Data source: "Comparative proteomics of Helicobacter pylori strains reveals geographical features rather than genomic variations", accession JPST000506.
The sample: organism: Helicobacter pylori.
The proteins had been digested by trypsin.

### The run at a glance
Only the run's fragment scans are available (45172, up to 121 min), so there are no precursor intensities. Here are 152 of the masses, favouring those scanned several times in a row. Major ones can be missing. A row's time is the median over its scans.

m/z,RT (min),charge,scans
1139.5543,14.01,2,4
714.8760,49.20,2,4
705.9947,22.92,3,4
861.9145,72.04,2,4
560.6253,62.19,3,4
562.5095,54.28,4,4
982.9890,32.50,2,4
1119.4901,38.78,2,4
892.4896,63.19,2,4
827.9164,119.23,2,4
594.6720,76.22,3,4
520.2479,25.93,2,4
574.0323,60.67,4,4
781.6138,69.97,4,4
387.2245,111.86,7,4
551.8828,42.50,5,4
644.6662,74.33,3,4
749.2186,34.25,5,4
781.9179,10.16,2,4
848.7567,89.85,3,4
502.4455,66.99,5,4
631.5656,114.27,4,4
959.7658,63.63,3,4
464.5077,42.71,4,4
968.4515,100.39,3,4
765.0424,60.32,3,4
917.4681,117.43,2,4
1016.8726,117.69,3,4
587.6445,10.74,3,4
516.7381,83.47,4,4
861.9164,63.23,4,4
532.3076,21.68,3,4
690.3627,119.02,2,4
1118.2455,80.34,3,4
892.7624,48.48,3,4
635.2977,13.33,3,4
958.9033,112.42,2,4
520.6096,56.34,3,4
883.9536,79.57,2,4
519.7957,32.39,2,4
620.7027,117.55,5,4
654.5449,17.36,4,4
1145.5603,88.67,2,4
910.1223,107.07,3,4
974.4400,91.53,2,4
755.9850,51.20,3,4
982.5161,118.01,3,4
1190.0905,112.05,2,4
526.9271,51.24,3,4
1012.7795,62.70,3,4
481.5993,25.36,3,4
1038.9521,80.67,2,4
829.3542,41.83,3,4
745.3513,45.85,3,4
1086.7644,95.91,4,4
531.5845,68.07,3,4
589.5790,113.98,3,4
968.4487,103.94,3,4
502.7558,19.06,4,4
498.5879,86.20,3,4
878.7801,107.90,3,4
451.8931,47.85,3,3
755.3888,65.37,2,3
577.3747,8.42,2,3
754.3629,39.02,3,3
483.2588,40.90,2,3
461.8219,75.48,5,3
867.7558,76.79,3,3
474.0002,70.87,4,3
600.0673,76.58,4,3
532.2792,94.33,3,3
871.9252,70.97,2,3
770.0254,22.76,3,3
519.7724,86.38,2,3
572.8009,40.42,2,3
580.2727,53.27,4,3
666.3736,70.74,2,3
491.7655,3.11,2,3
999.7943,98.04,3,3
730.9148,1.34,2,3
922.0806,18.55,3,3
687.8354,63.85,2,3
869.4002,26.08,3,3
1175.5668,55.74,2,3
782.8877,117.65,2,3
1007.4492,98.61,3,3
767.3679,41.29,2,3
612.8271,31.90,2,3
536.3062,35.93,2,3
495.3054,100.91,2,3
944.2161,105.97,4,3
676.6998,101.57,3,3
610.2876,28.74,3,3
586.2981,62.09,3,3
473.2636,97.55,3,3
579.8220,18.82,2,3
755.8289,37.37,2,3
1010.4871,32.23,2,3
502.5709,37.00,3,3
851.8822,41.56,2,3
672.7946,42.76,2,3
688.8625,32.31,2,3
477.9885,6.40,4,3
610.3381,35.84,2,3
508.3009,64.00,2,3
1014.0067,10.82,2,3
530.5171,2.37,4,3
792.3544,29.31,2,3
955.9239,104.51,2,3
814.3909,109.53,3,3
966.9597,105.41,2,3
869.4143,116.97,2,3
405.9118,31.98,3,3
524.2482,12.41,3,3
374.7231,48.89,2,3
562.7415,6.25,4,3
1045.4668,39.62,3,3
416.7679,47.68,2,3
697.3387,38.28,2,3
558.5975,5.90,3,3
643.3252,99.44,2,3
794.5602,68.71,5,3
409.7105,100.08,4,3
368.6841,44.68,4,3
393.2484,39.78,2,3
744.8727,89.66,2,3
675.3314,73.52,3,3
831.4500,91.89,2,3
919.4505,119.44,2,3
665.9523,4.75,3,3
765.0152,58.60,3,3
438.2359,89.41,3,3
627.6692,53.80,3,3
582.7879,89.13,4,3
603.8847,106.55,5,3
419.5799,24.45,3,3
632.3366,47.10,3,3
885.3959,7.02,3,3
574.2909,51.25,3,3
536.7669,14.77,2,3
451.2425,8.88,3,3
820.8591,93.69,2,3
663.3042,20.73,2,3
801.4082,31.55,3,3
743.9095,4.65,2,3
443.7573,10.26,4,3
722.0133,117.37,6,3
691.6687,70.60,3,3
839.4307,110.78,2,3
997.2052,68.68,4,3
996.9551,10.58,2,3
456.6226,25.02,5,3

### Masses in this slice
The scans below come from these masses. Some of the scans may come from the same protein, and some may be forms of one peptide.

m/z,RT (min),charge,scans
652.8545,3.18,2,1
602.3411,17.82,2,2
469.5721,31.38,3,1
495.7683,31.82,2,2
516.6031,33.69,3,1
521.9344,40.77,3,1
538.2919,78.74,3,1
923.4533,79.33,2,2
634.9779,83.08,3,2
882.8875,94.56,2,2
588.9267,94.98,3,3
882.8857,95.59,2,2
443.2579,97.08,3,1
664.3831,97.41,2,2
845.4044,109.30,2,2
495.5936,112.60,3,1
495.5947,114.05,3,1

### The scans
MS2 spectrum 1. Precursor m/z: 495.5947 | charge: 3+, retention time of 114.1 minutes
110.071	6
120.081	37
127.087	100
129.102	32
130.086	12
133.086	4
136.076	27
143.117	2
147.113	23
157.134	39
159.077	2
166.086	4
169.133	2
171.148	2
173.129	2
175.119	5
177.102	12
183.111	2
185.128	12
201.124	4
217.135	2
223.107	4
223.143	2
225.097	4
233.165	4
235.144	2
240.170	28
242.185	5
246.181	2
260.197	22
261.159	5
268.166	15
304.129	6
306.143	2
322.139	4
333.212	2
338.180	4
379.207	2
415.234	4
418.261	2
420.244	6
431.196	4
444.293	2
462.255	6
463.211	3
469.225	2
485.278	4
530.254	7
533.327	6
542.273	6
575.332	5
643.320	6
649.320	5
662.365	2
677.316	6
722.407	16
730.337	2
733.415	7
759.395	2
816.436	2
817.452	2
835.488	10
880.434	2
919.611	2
Peptide candidates: {"AIASYVM[+15.9949]AEISSVK": "uncertain", "AIASYVM[+15.9949]AELSSVK": "uncertain"}
Peak assignments (best match): {"129.102": "y1-18", "130.086": "y1-17", "136.076": "imm(Y)", "147.113": "y1", "157.134": "a2", "185.128": "b2", "246.181": "y2", "304.129": "internal ASY-18", "322.139": "internal ASY", "333.212": "y3", "420.244": "y4", "533.327": "y5", "662.365": "y6", "733.415": "y7", "880.434": "y8"}

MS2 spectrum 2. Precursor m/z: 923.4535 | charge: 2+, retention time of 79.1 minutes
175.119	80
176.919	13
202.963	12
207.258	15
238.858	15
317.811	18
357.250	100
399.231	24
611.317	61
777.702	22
Peptide candidates: {"RIEPDEAQEVFELDR": "uncertain"}
Peak assignments: {"175.119": "y1", "399.231": "b3", "611.317": "b5"}

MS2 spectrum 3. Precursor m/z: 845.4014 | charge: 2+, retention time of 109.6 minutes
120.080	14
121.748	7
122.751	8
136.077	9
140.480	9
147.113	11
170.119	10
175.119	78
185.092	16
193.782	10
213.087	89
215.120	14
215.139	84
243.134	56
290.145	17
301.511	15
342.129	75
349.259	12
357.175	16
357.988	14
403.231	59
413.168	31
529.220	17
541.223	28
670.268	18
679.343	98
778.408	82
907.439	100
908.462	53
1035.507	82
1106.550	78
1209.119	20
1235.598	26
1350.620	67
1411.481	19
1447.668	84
Peptide candidates: {"IEPDEAQEVFELDR": "secure"}
Peak assignments: {"120.080": "imm(F)", "175.119": "y1", "185.092": "internal PD-28", "213.087": "internal PD", "215.139": "a2", "243.134": "b2", "290.145": "y2", "342.129": "internal EPD", "357.175": "internal QEV", "403.231": "y3", "413.168": "internal PDEA", "541.223": "internal PDEAQ", "670.268": "internal PDEAQE", "679.343": "y5", "778.408": "y6", "1035.507": "y8", "1106.550": "y9", "1235.598": "y10", "1350.620": "y11", "1447.668": "y12"}

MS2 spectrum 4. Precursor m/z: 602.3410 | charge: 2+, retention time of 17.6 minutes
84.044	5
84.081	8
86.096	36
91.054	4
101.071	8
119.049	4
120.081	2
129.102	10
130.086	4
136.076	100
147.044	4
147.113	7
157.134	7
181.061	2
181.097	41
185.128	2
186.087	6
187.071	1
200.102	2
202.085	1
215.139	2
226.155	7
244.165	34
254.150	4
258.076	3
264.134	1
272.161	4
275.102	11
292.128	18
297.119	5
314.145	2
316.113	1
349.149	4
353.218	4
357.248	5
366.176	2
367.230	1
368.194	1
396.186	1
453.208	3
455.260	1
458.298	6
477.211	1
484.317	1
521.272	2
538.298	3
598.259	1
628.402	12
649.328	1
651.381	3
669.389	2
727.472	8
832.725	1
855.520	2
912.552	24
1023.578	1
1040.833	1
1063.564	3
Peptide candidates: {"YQGQVGITLPK": "secure"}
Peak assignments: {"84.044": "imm(Q-17)", "84.081": "imm(K-17)", "86.096": "imm(L/I)", "101.071": "imm(Q)", "129.102": "y1-18", "130.086": "y1-17", "136.076": "imm(Y)", "147.113": "y1", "186.087": "internal QG", "215.139": "internal IT", "226.155": "y2-18", "244.165": "y2", "254.150": "internal GIT-18", "264.134": "a2", "272.161": "internal GIT", "275.102": "b2-17", "292.128": "b2", "314.145": "internal QGQ", "349.149": "b3", "357.248": "y3", "458.298": "y4", "477.211": "b4", "628.402": "y6", "727.472": "y7", "855.520": "y8", "912.552": "y9", "1023.578": "y10-17"}

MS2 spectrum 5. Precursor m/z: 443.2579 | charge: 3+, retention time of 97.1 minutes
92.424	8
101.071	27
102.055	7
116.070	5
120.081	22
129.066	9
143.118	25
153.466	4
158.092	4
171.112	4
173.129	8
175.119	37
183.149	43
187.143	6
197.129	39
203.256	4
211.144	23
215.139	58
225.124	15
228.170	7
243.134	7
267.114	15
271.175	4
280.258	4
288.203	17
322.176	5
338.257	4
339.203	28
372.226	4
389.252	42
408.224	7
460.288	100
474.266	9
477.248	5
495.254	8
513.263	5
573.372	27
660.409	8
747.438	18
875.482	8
Peptide candidates: {"ELPLQSSIATLR": "secure"}
Peak assignments: {"101.071": "imm(Q)", "102.055": "a1", "158.092": "y1-17", "175.119": "y1", "183.149": "internal LP-28", "211.144": "internal LP", "215.139": "a2", "225.124": "b2-18", "243.134": "b2", "271.175": "y2-17", "288.203": "y2", "322.176": "b3-18", "339.203": "internal PLQ", "372.226": "y3-17", "389.252": "y3", "460.288": "y4", "513.263": "internal PLQSS", "573.372": "y5", "660.409": "y6", "747.438": "y7"}

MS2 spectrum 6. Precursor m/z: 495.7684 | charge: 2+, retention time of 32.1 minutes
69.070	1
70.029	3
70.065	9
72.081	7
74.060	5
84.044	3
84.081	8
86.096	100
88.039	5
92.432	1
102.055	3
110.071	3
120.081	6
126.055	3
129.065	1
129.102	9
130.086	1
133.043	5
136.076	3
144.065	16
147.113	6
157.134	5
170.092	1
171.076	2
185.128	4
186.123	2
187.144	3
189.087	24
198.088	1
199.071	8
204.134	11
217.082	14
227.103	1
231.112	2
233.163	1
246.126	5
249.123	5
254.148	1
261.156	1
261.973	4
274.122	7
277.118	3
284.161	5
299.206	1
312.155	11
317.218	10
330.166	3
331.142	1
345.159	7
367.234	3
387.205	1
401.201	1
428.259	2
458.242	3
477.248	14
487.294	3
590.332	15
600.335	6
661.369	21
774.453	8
Peptide candidates: {"DTLAIC[+57.0215]LGK": "secure"}
Peak assignments: {"74.060": "imm(T)", "84.081": "imm(K-17)", "86.096": "imm(L/I)", "88.039": "a1", "129.102": "y1-18", "130.086": "y1-17", "133.043": "imm(C(cam))", "147.113": "y1", "157.134": "internal LA-28", "185.128": "internal LA", "186.123": "y2-18", "189.087": "a2", "199.071": "b2-18", "204.134": "y2", "217.082": "b2", "246.126": "internal IC[+57.0215]-28", "274.122": "internal IC[+57.0215]", "299.206": "y3-18", "312.155": "b3-18", "317.218": "y3", "330.166": "b3", "331.142": "internal C[+57.0215]LG", "345.159": "internal AIC[+57.0215]", "387.205": "internal IC[+57.0215]L", "401.201": "b4", "458.242": "internal LAIC[+57.0215]", "477.248": "y4", "590.332": "y5", "661.369": "y6", "774.453": "y7"}

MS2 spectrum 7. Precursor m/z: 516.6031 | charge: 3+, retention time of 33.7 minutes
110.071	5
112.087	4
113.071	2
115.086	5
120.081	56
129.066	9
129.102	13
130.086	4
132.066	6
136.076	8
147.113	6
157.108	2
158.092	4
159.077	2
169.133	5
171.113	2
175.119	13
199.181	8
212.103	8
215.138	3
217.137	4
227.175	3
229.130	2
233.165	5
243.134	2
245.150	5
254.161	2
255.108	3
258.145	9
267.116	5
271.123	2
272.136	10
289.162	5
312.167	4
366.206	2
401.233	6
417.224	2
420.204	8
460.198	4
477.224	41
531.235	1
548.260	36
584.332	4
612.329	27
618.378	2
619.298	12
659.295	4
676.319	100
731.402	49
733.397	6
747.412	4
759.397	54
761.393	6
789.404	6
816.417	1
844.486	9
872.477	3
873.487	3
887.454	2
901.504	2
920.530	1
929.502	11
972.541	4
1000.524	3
Peptide candidates: {"LMRPNFIGAAGMNR": "secure"}
Peak assignments: {"112.087": "imm(R-17)", "120.081": "imm(F)", "129.066": "internal GA", "157.108": "y1-18", "158.092": "y1-17", "171.113": "internal IG", "175.119": "y1", "212.103": "internal PN", "217.137": "a2", "254.161": "internal RP", "272.136": "y2-17", "289.162": "y2", "401.233": "b3", "420.204": "y3", "460.198": "y4-17", "477.224": "y4", "531.235": "y5-17", "548.260": "y5", "584.332": "a5", "612.329": "b5", "619.298": "y6", "659.295": "y7-17", "676.319": "y7", "731.402": "a6", "759.397": "b6", "789.404": "y8", "844.486": "a7", "872.477": "b7", "873.487": "b7+i", "901.504": "a8", "929.502": "b8"}

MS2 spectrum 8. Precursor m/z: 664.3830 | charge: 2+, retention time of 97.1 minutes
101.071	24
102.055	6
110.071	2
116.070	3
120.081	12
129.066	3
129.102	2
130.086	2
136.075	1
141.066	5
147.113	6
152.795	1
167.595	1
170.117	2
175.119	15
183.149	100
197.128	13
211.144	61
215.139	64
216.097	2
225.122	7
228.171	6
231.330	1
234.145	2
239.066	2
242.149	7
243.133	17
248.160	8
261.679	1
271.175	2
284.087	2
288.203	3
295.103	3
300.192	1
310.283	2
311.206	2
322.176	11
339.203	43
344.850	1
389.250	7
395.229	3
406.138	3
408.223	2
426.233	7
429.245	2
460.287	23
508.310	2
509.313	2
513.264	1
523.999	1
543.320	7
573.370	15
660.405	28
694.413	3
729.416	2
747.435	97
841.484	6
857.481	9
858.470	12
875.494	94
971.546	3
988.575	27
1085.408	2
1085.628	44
Same neutral mass as scan 5, at another charge and at about the same time. Shared peaks include scan 5's b2, y1, y2, y3, y4, y5, y6 and y7.
Peptide candidates: {"ELPLQSSIATLR": "secure"}
Peak assignments: {"101.071": "imm(Q)", "102.055": "a1", "175.119": "y1", "183.149": "internal LP-28", "211.144": "internal LP", "215.139": "a2", "216.097": "internal QS", "225.122": "b2-18", "242.149": "internal LQ", "243.133": "b2", "271.175": "y2-17", "288.203": "y2", "322.176": "b3-18", "339.203": "internal PLQ", "389.250": "y3", "426.233": "internal PLQS", "429.245": "y8-18^2", "460.287": "y4", "513.264": "internal PLQSS", "543.320": "y10^2", "573.370": "y5", "660.405": "y6", "747.435": "y7", "857.481": "y8-18", "858.470": "y8-17", "875.494": "y8", "971.546": "y9-17", "988.575": "y9", "1085.628": "y10"}

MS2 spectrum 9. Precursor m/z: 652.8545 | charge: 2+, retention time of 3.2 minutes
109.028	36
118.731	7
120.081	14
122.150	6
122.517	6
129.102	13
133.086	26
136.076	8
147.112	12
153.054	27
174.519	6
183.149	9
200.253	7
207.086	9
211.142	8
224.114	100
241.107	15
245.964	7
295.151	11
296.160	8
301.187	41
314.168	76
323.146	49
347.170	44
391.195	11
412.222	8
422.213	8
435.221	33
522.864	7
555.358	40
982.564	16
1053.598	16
Peptide candidates: none found

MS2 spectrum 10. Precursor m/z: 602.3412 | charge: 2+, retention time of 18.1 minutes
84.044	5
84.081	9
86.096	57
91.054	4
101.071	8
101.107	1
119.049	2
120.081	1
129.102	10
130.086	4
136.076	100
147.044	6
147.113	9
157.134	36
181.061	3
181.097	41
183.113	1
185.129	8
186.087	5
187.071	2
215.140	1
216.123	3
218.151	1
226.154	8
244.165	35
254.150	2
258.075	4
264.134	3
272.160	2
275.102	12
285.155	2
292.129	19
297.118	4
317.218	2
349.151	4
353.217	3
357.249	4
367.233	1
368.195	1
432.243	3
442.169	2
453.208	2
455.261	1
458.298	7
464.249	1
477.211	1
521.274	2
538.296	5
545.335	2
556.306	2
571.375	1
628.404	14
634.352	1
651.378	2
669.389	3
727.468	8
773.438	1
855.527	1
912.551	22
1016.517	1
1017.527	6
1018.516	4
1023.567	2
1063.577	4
Same precursor as scan 4. The peaks in common include scan 4's y1, y2, y3, y4, y6, y7, y8 and y9.
Peptide candidates: {"YQGQVGITLPK": "secure"}
Peak assignments: {"84.044": "imm(Q-17)", "84.081": "imm(K-17)", "86.096": "imm(L/I)", "101.071": "imm(Q)", "101.107": "imm(K)", "129.102": "y1-18", "130.086": "y1-17", "136.076": "imm(Y)", "147.113": "y1", "186.087": "internal QG", "215.140": "internal IT", "226.154": "y2-18", "244.165": "y2", "254.150": "internal GIT-18", "264.134": "a2", "272.160": "internal GIT", "275.102": "b2-17", "285.155": "internal GQV", "292.129": "b2", "349.151": "b3", "357.249": "y3", "458.298": "y4", "477.211": "b4", "571.375": "y5", "628.404": "y6", "727.468": "y7", "855.527": "y8", "912.551": "y9"}

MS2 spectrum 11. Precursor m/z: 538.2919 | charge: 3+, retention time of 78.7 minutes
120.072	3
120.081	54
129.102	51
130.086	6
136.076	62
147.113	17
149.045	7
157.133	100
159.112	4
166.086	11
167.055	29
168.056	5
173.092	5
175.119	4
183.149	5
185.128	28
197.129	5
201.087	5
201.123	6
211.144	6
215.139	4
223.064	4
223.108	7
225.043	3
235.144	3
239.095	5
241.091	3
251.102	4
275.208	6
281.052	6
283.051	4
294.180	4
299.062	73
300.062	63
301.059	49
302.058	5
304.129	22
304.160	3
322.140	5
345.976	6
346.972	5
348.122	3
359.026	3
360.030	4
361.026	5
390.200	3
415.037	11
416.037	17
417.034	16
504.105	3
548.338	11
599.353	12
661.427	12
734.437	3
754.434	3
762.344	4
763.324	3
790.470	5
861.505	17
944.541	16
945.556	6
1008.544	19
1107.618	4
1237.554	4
Peptide candidates: {"AIASYVM[+15.9949]AEISSVKK": "uncertain", "AIASYVM[+15.9949]AELSSVKK": "uncertain"}
Peak assignments (best match): {"129.102": "y1-18", "130.086": "y1-17", "136.076": "imm(Y)", "147.113": "y1", "157.133": "a2", "185.128": "b2", "275.208": "y2", "304.129": "internal ASY-18", "322.140": "internal ASY", "348.122": "internal M[+15.9949]AE", "548.338": "y5", "661.427": "y6", "790.470": "y7", "861.505": "y8", "944.541": "y9-64", "1008.544": "y9", "1107.618": "y10"}

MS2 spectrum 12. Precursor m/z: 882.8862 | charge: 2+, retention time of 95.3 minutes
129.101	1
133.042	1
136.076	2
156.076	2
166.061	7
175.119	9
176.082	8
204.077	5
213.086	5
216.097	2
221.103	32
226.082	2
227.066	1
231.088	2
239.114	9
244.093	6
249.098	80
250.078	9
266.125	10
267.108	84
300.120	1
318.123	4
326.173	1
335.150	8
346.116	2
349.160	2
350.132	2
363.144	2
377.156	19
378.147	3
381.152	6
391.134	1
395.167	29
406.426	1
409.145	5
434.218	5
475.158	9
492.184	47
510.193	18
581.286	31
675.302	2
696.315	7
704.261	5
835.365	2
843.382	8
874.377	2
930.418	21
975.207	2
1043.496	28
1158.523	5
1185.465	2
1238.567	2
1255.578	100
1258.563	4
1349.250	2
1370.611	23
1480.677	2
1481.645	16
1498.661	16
Peptide candidates: {"EHQDPDLSFDFVC[+57.0215]R": "secure"}
Peak assignments: {"133.042": "imm(C(cam))", "175.119": "y1", "213.086": "internal DP", "216.097": "internal QD-28", "239.114": "a2", "244.093": "internal QD", "249.098": "b2-18", "266.125": "internal HQ", "267.108": "b2", "318.123": "y2-17", "326.173": "internal PDL", "335.150": "y2", "377.156": "b3-18", "381.152": "internal HQD", "395.167": "b3", "434.218": "y3", "492.184": "b4-18", "510.193": "b4", "581.286": "y4", "675.302": "internal PDLSFD", "696.315": "y5", "704.261": "b6-18", "835.365": "b7", "843.382": "y6", "874.377": "p-17^2", "930.418": "y7", "1043.496": "y8", "1158.523": "y9", "1255.578": "y10", "1370.611": "y11", "1481.645": "y12-17", "1498.661": "y12"}

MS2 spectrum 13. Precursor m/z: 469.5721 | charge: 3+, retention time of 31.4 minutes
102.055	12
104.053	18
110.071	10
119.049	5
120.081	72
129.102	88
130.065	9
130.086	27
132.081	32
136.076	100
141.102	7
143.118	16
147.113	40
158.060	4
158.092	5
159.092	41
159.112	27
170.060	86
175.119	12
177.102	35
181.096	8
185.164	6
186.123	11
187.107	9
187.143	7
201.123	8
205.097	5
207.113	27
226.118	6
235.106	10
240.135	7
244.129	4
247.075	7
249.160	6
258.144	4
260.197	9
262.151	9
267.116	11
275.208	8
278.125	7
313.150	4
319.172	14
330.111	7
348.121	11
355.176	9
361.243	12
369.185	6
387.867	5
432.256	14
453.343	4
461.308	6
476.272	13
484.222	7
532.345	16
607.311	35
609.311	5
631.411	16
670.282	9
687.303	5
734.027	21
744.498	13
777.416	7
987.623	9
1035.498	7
Peptide candidates: {"WGKEEGIMDTIK": "secure"}
Peak assignments: {"102.055": "imm(E)", "104.053": "imm(M)", "129.102": "y1-18", "130.086": "y1-17", "147.113": "y1", "159.092": "imm(W)", "260.197": "y2", "330.111": "internal MDT-18", "348.121": "internal MDT", "355.176": "b3-17", "361.243": "y3", "476.272": "y4", "484.222": "b4-17", "607.311": "y5", "670.282": "b6-17", "687.303": "b6", "777.416": "y7", "1035.498": "y9"}
Likely also present: YASVGSVIVASVKK, 3+, precursor 469.94. Ions: b2 235.106, y2 275.208, y4 461.308, y5 532.345, y6 631.411, y7 744.498, y10 987.623

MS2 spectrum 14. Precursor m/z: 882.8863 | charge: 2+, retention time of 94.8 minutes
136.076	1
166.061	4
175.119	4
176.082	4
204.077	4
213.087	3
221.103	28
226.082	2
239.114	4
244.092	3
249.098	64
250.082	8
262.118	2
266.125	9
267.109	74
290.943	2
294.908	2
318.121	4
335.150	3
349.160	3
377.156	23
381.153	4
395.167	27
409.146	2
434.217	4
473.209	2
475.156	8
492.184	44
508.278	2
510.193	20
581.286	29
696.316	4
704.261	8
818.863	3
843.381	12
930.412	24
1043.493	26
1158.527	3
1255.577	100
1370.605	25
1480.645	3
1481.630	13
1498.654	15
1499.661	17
The same precursor as scan 12. Shared peaks include that scan's y5, y6, y7, y8, y9, y10, y11 and y12.
Peptide candidates: {"EHQDPDLSFDFVC[+57.0215]R": "secure"}
Peak assignments: {"175.119": "y1", "213.087": "internal DP", "239.114": "a2", "244.092": "internal QD", "249.098": "b2-18", "266.125": "internal HQ", "267.109": "b2", "318.121": "y2-17", "335.150": "y2", "377.156": "b3-18", "381.153": "internal HQD", "395.167": "b3", "434.217": "y3", "492.184": "b4-18", "510.193": "b4", "581.286": "y4", "696.316": "y5", "704.261": "b6-18", "843.381": "y6", "930.412": "y7", "1043.493": "y8", "1158.527": "y9", "1255.577": "y10", "1370.605": "y11", "1480.645": "y12-18", "1481.630": "y12-17", "1498.654": "y12", "1499.661": "y12+i"}

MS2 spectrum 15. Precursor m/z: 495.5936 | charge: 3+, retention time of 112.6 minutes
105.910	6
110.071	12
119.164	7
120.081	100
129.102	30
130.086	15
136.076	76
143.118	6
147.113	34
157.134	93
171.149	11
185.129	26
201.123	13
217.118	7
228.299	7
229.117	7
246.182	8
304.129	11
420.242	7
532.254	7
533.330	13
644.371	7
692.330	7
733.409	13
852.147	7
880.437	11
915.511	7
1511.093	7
Peptide candidates: {"AIASYVM[+15.9949]AEISSVK": "uncertain", "AIASYVM[+15.9949]AELSSVK": "uncertain"}
Peak assignments (best match): {"129.102": "y1-18", "130.086": "y1-17", "136.076": "imm(Y)", "147.113": "y1", "157.134": "a2", "185.129": "b2", "201.123": "internal IS", "246.182": "y2", "420.242": "y4", "533.330": "y5", "733.409": "y7", "880.437": "y8", "915.511": "y9-64"}

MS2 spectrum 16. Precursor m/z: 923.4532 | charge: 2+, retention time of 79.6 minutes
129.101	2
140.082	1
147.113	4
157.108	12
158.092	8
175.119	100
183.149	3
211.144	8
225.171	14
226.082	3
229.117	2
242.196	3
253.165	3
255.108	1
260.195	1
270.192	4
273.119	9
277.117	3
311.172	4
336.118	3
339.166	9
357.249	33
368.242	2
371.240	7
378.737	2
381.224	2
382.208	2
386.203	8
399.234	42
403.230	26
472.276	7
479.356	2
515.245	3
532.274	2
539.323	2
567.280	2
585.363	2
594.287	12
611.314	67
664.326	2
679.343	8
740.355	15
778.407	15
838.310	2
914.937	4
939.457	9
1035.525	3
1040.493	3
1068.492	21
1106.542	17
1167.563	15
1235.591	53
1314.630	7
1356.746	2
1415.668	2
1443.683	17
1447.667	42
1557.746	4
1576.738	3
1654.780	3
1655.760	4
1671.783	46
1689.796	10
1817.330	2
Relative to scan 3, the neutral mass is about 156.10 Da heavier. Shared peaks include that scan's y1, y3, y5, y6, y9, y10 and y12. Shifted by that mass: that scan's b2 to 399.234 (b3 here).
Peptide candidates: {"RIEPDEAQEVFELDR": "secure"}
Peak assignments: {"157.108": "y1-18", "158.092": "y1-17", "175.119": "y1", "229.117": "internal EV", "242.196": "a2", "253.165": "b2-17", "270.192": "b2", "273.119": "y2-17", "277.117": "internal FE", "371.240": "a3", "381.224": "b3-18", "382.208": "b3-17", "386.203": "y3-17", "399.234": "b3", "403.230": "y3", "515.245": "y4-17", "532.274": "y4", "594.287": "b5-17", "611.314": "b5", "679.343": "y5", "740.355": "b6", "778.407": "y6", "914.937": "p-17^2", "939.457": "b8", "1040.493": "a9", "1068.492": "b9", "1106.542": "y9", "1167.563": "b10", "1235.591": "y10", "1314.630": "b11", "1443.683": "b12", "1447.667": "y12", "1671.783": "b14", "1689.796": "y14"}

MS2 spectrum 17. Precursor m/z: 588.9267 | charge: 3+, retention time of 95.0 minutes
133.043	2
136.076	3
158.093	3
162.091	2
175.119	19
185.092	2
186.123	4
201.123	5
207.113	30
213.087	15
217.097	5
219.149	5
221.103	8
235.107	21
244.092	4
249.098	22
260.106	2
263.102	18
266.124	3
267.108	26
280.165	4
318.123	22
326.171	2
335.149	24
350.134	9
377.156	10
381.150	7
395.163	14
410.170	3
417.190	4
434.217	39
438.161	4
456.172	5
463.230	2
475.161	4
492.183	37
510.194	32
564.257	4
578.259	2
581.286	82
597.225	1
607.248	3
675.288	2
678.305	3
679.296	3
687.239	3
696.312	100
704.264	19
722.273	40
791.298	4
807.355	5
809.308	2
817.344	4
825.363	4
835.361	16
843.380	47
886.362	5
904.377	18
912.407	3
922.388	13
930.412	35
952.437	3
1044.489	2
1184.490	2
The same neutral mass as scan 14, at another charge and at about the same time. The peaks in common include that scan's b4, y1, y2, y3, y4, y5, y6 and y7.
Peptide candidates: {"EHQDPDLSFDFVC[+57.0215]R": "secure"}
Peak assignments: {"133.043": "imm(C(cam))", "158.093": "y1-17", "175.119": "y1", "185.092": "internal DP-28", "201.123": "internal LS", "207.113": "internal SF-28", "213.087": "internal DP", "217.097": "internal SF-18", "235.107": "internal SF", "244.092": "internal QD", "249.098": "b2-18", "260.106": "internal VC[+57.0215]", "263.102": "internal FD", "266.124": "internal HQ", "267.108": "b2", "318.123": "y2-17", "326.171": "internal PDL", "335.149": "y2", "350.134": "internal SFD", "377.156": "b3-18", "381.150": "internal HQD", "395.163": "b3", "410.170": "internal FDF", "417.190": "y3-17", "434.217": "y3", "456.172": "internal QDPD", "492.183": "b4-18", "510.194": "b4", "564.257": "y4-17", "581.286": "y4", "607.248": "b5", "678.305": "y5-18", "696.312": "y5", "704.264": "b6-18", "722.273": "b6", "817.344": "b7-18", "825.363": "y6-18", "835.361": "b7", "843.380": "y6", "904.377": "b8-18", "912.407": "y7-18", "922.388": "b8", "930.412": "y7", "1184.490": "b10"}

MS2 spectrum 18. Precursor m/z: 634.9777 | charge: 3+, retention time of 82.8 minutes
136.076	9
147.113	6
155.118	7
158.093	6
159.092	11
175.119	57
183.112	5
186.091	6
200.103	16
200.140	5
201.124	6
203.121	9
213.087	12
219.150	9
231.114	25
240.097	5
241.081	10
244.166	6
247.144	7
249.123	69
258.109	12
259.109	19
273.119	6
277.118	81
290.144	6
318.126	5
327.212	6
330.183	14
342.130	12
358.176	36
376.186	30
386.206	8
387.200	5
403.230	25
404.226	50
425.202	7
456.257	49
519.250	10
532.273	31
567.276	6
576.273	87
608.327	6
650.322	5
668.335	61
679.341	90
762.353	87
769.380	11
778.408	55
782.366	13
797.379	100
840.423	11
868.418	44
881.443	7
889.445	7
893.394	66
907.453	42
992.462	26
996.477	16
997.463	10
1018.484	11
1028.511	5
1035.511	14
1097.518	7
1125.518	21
Relative to scan 16, this peptide measures about 57.02 Da heavier. Recurring here: scan 16's y1, y3, y4, y5 and y6. Shifted by that mass: that scan's b2 to 327.212, b3 to 456.257, b5 to 668.335, b6 to 797.379, b8 to 996.477.
Peptide candidates: {"[+57.0215]-RIEPDEAQEVFELDR": "favoured"}
Peak assignments: {"158.093": "y1-17", "175.119": "y1", "200.103": "internal AQ", "213.087": "internal PD", "219.150": "internal VF-28", "240.097": "internal QE-18", "247.144": "internal VF", "249.123": "internal FE-28", "258.109": "internal QE", "259.109": "internal FE-18", "273.119": "y2-17", "277.118": "internal FE", "290.144": "y2", "327.212": "b2", "342.130": "internal EPD", "358.176": "internal EVF-18", "376.186": "internal EVF", "386.206": "y3-17", "403.230": "y3", "456.257": "b3", "532.273": "y4", "650.322": "b5-18", "668.335": "b5", "679.341": "y5", "769.380": "a6", "778.408": "y6", "797.379": "b6", "840.423": "a7", "868.418": "b7", "889.445": "y7-18", "907.453": "y7", "996.477": "b8", "1018.484": "y8-17", "1035.511": "y8", "1097.518": "a9", "1125.518": "b9"}

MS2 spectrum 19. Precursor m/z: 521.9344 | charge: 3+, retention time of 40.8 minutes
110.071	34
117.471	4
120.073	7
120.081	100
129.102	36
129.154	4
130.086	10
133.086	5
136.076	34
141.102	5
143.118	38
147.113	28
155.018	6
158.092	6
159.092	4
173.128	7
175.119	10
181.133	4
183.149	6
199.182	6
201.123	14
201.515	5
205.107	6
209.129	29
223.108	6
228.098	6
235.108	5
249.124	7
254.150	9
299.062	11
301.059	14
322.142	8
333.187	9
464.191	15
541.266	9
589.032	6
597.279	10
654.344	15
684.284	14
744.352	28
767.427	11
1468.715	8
Peptide candidates: {"KGEPEILLSYDGDK": "probable"}
Peak assignments: {"129.102": "y1-18", "130.086": "y1-17", "136.076": "imm(Y)", "147.113": "y1", "541.266": "b5", "654.344": "b6", "684.284": "y6", "767.427": "b7"}

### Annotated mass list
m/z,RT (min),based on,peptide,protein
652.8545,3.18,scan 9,unknown,-
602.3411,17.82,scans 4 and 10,YQGQVGITLPK,dcd
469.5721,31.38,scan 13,WGKEEGIMDTIK,ccoP
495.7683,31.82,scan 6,DTLAIC[+57.0215]LGK,dcd
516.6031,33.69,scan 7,LMRPNFIGAAGMNR,Fumarate reductase iron-sulfur subunit (A0AAE7AMT6)
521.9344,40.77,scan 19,KGEPEILLSYDGDK,dnaG
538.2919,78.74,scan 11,AIASYVM[+15.9949]AEISSVKK (I or L uncertain),ccoP
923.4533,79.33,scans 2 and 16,RIEPDEAQEVFELDR,Fumarate reductase iron-sulfur subunit (A0AAE7AMT6)
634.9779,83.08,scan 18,[+57.0215]-RIEPDEAQEVFELDR (uncertain),"Fumarate reductase iron-sulfur subunit (A0AAE7AMT6), if the peptide is right"
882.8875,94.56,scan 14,EHQDPDLSFDFVC[+57.0215]R,Fumarate reductase iron-sulfur subunit (A0AAE7AMT6)
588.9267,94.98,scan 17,EHQDPDLSFDFVC[+57.0215]R,Fumarate reductase iron-sulfur subunit (A0AAE7AMT6)
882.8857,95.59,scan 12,EHQDPDLSFDFVC[+57.0215]R,Fumarate reductase iron-sulfur subunit (A0AAE7AMT6)
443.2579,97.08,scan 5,ELPLQSSIATLR,Fumarate reductase iron-sulfur subunit (A0AAE7AMT6)
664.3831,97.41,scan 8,ELPLQSSIATLR,Fumarate reductase iron-sulfur subunit (A0AAE7AMT6)
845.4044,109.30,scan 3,IEPDEAQEVFELDR,Fumarate reductase iron-sulfur subunit (A0AAE7AMT6)
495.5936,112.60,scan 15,AIASYVM[+15.9949]AEISSVK (I or L uncertain),ccoP
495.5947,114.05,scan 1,AIASYVM[+15.9949]AEISSVK (I or L uncertain),ccoP

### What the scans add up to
- Scans 1, 11, 13 and 15: 3 peptides of Cbb3-type cytochrome c oxidase subunit CcoP (ccoP, O87196). These scans cover residues 150-161 and 186-200 of its 292 residues.
- Scans 3, 5, 7, 8, 12, 14, 16 and 17: 5 peptides of Fumarate reductase iron-sulfur subunit (HK440_01860, A0AAE7AMT6). These scans cover residues 48-61, 139-153, 168-181 and 224-235 of its 245 residues. Scans 2 and 18 may belong here too.
- Scans 4, 6 and 10: 2 peptides of dCTP deaminase (dcd, Q9ZKD0). These scans cover residues 101-109 and 175-185 of its 188 residues.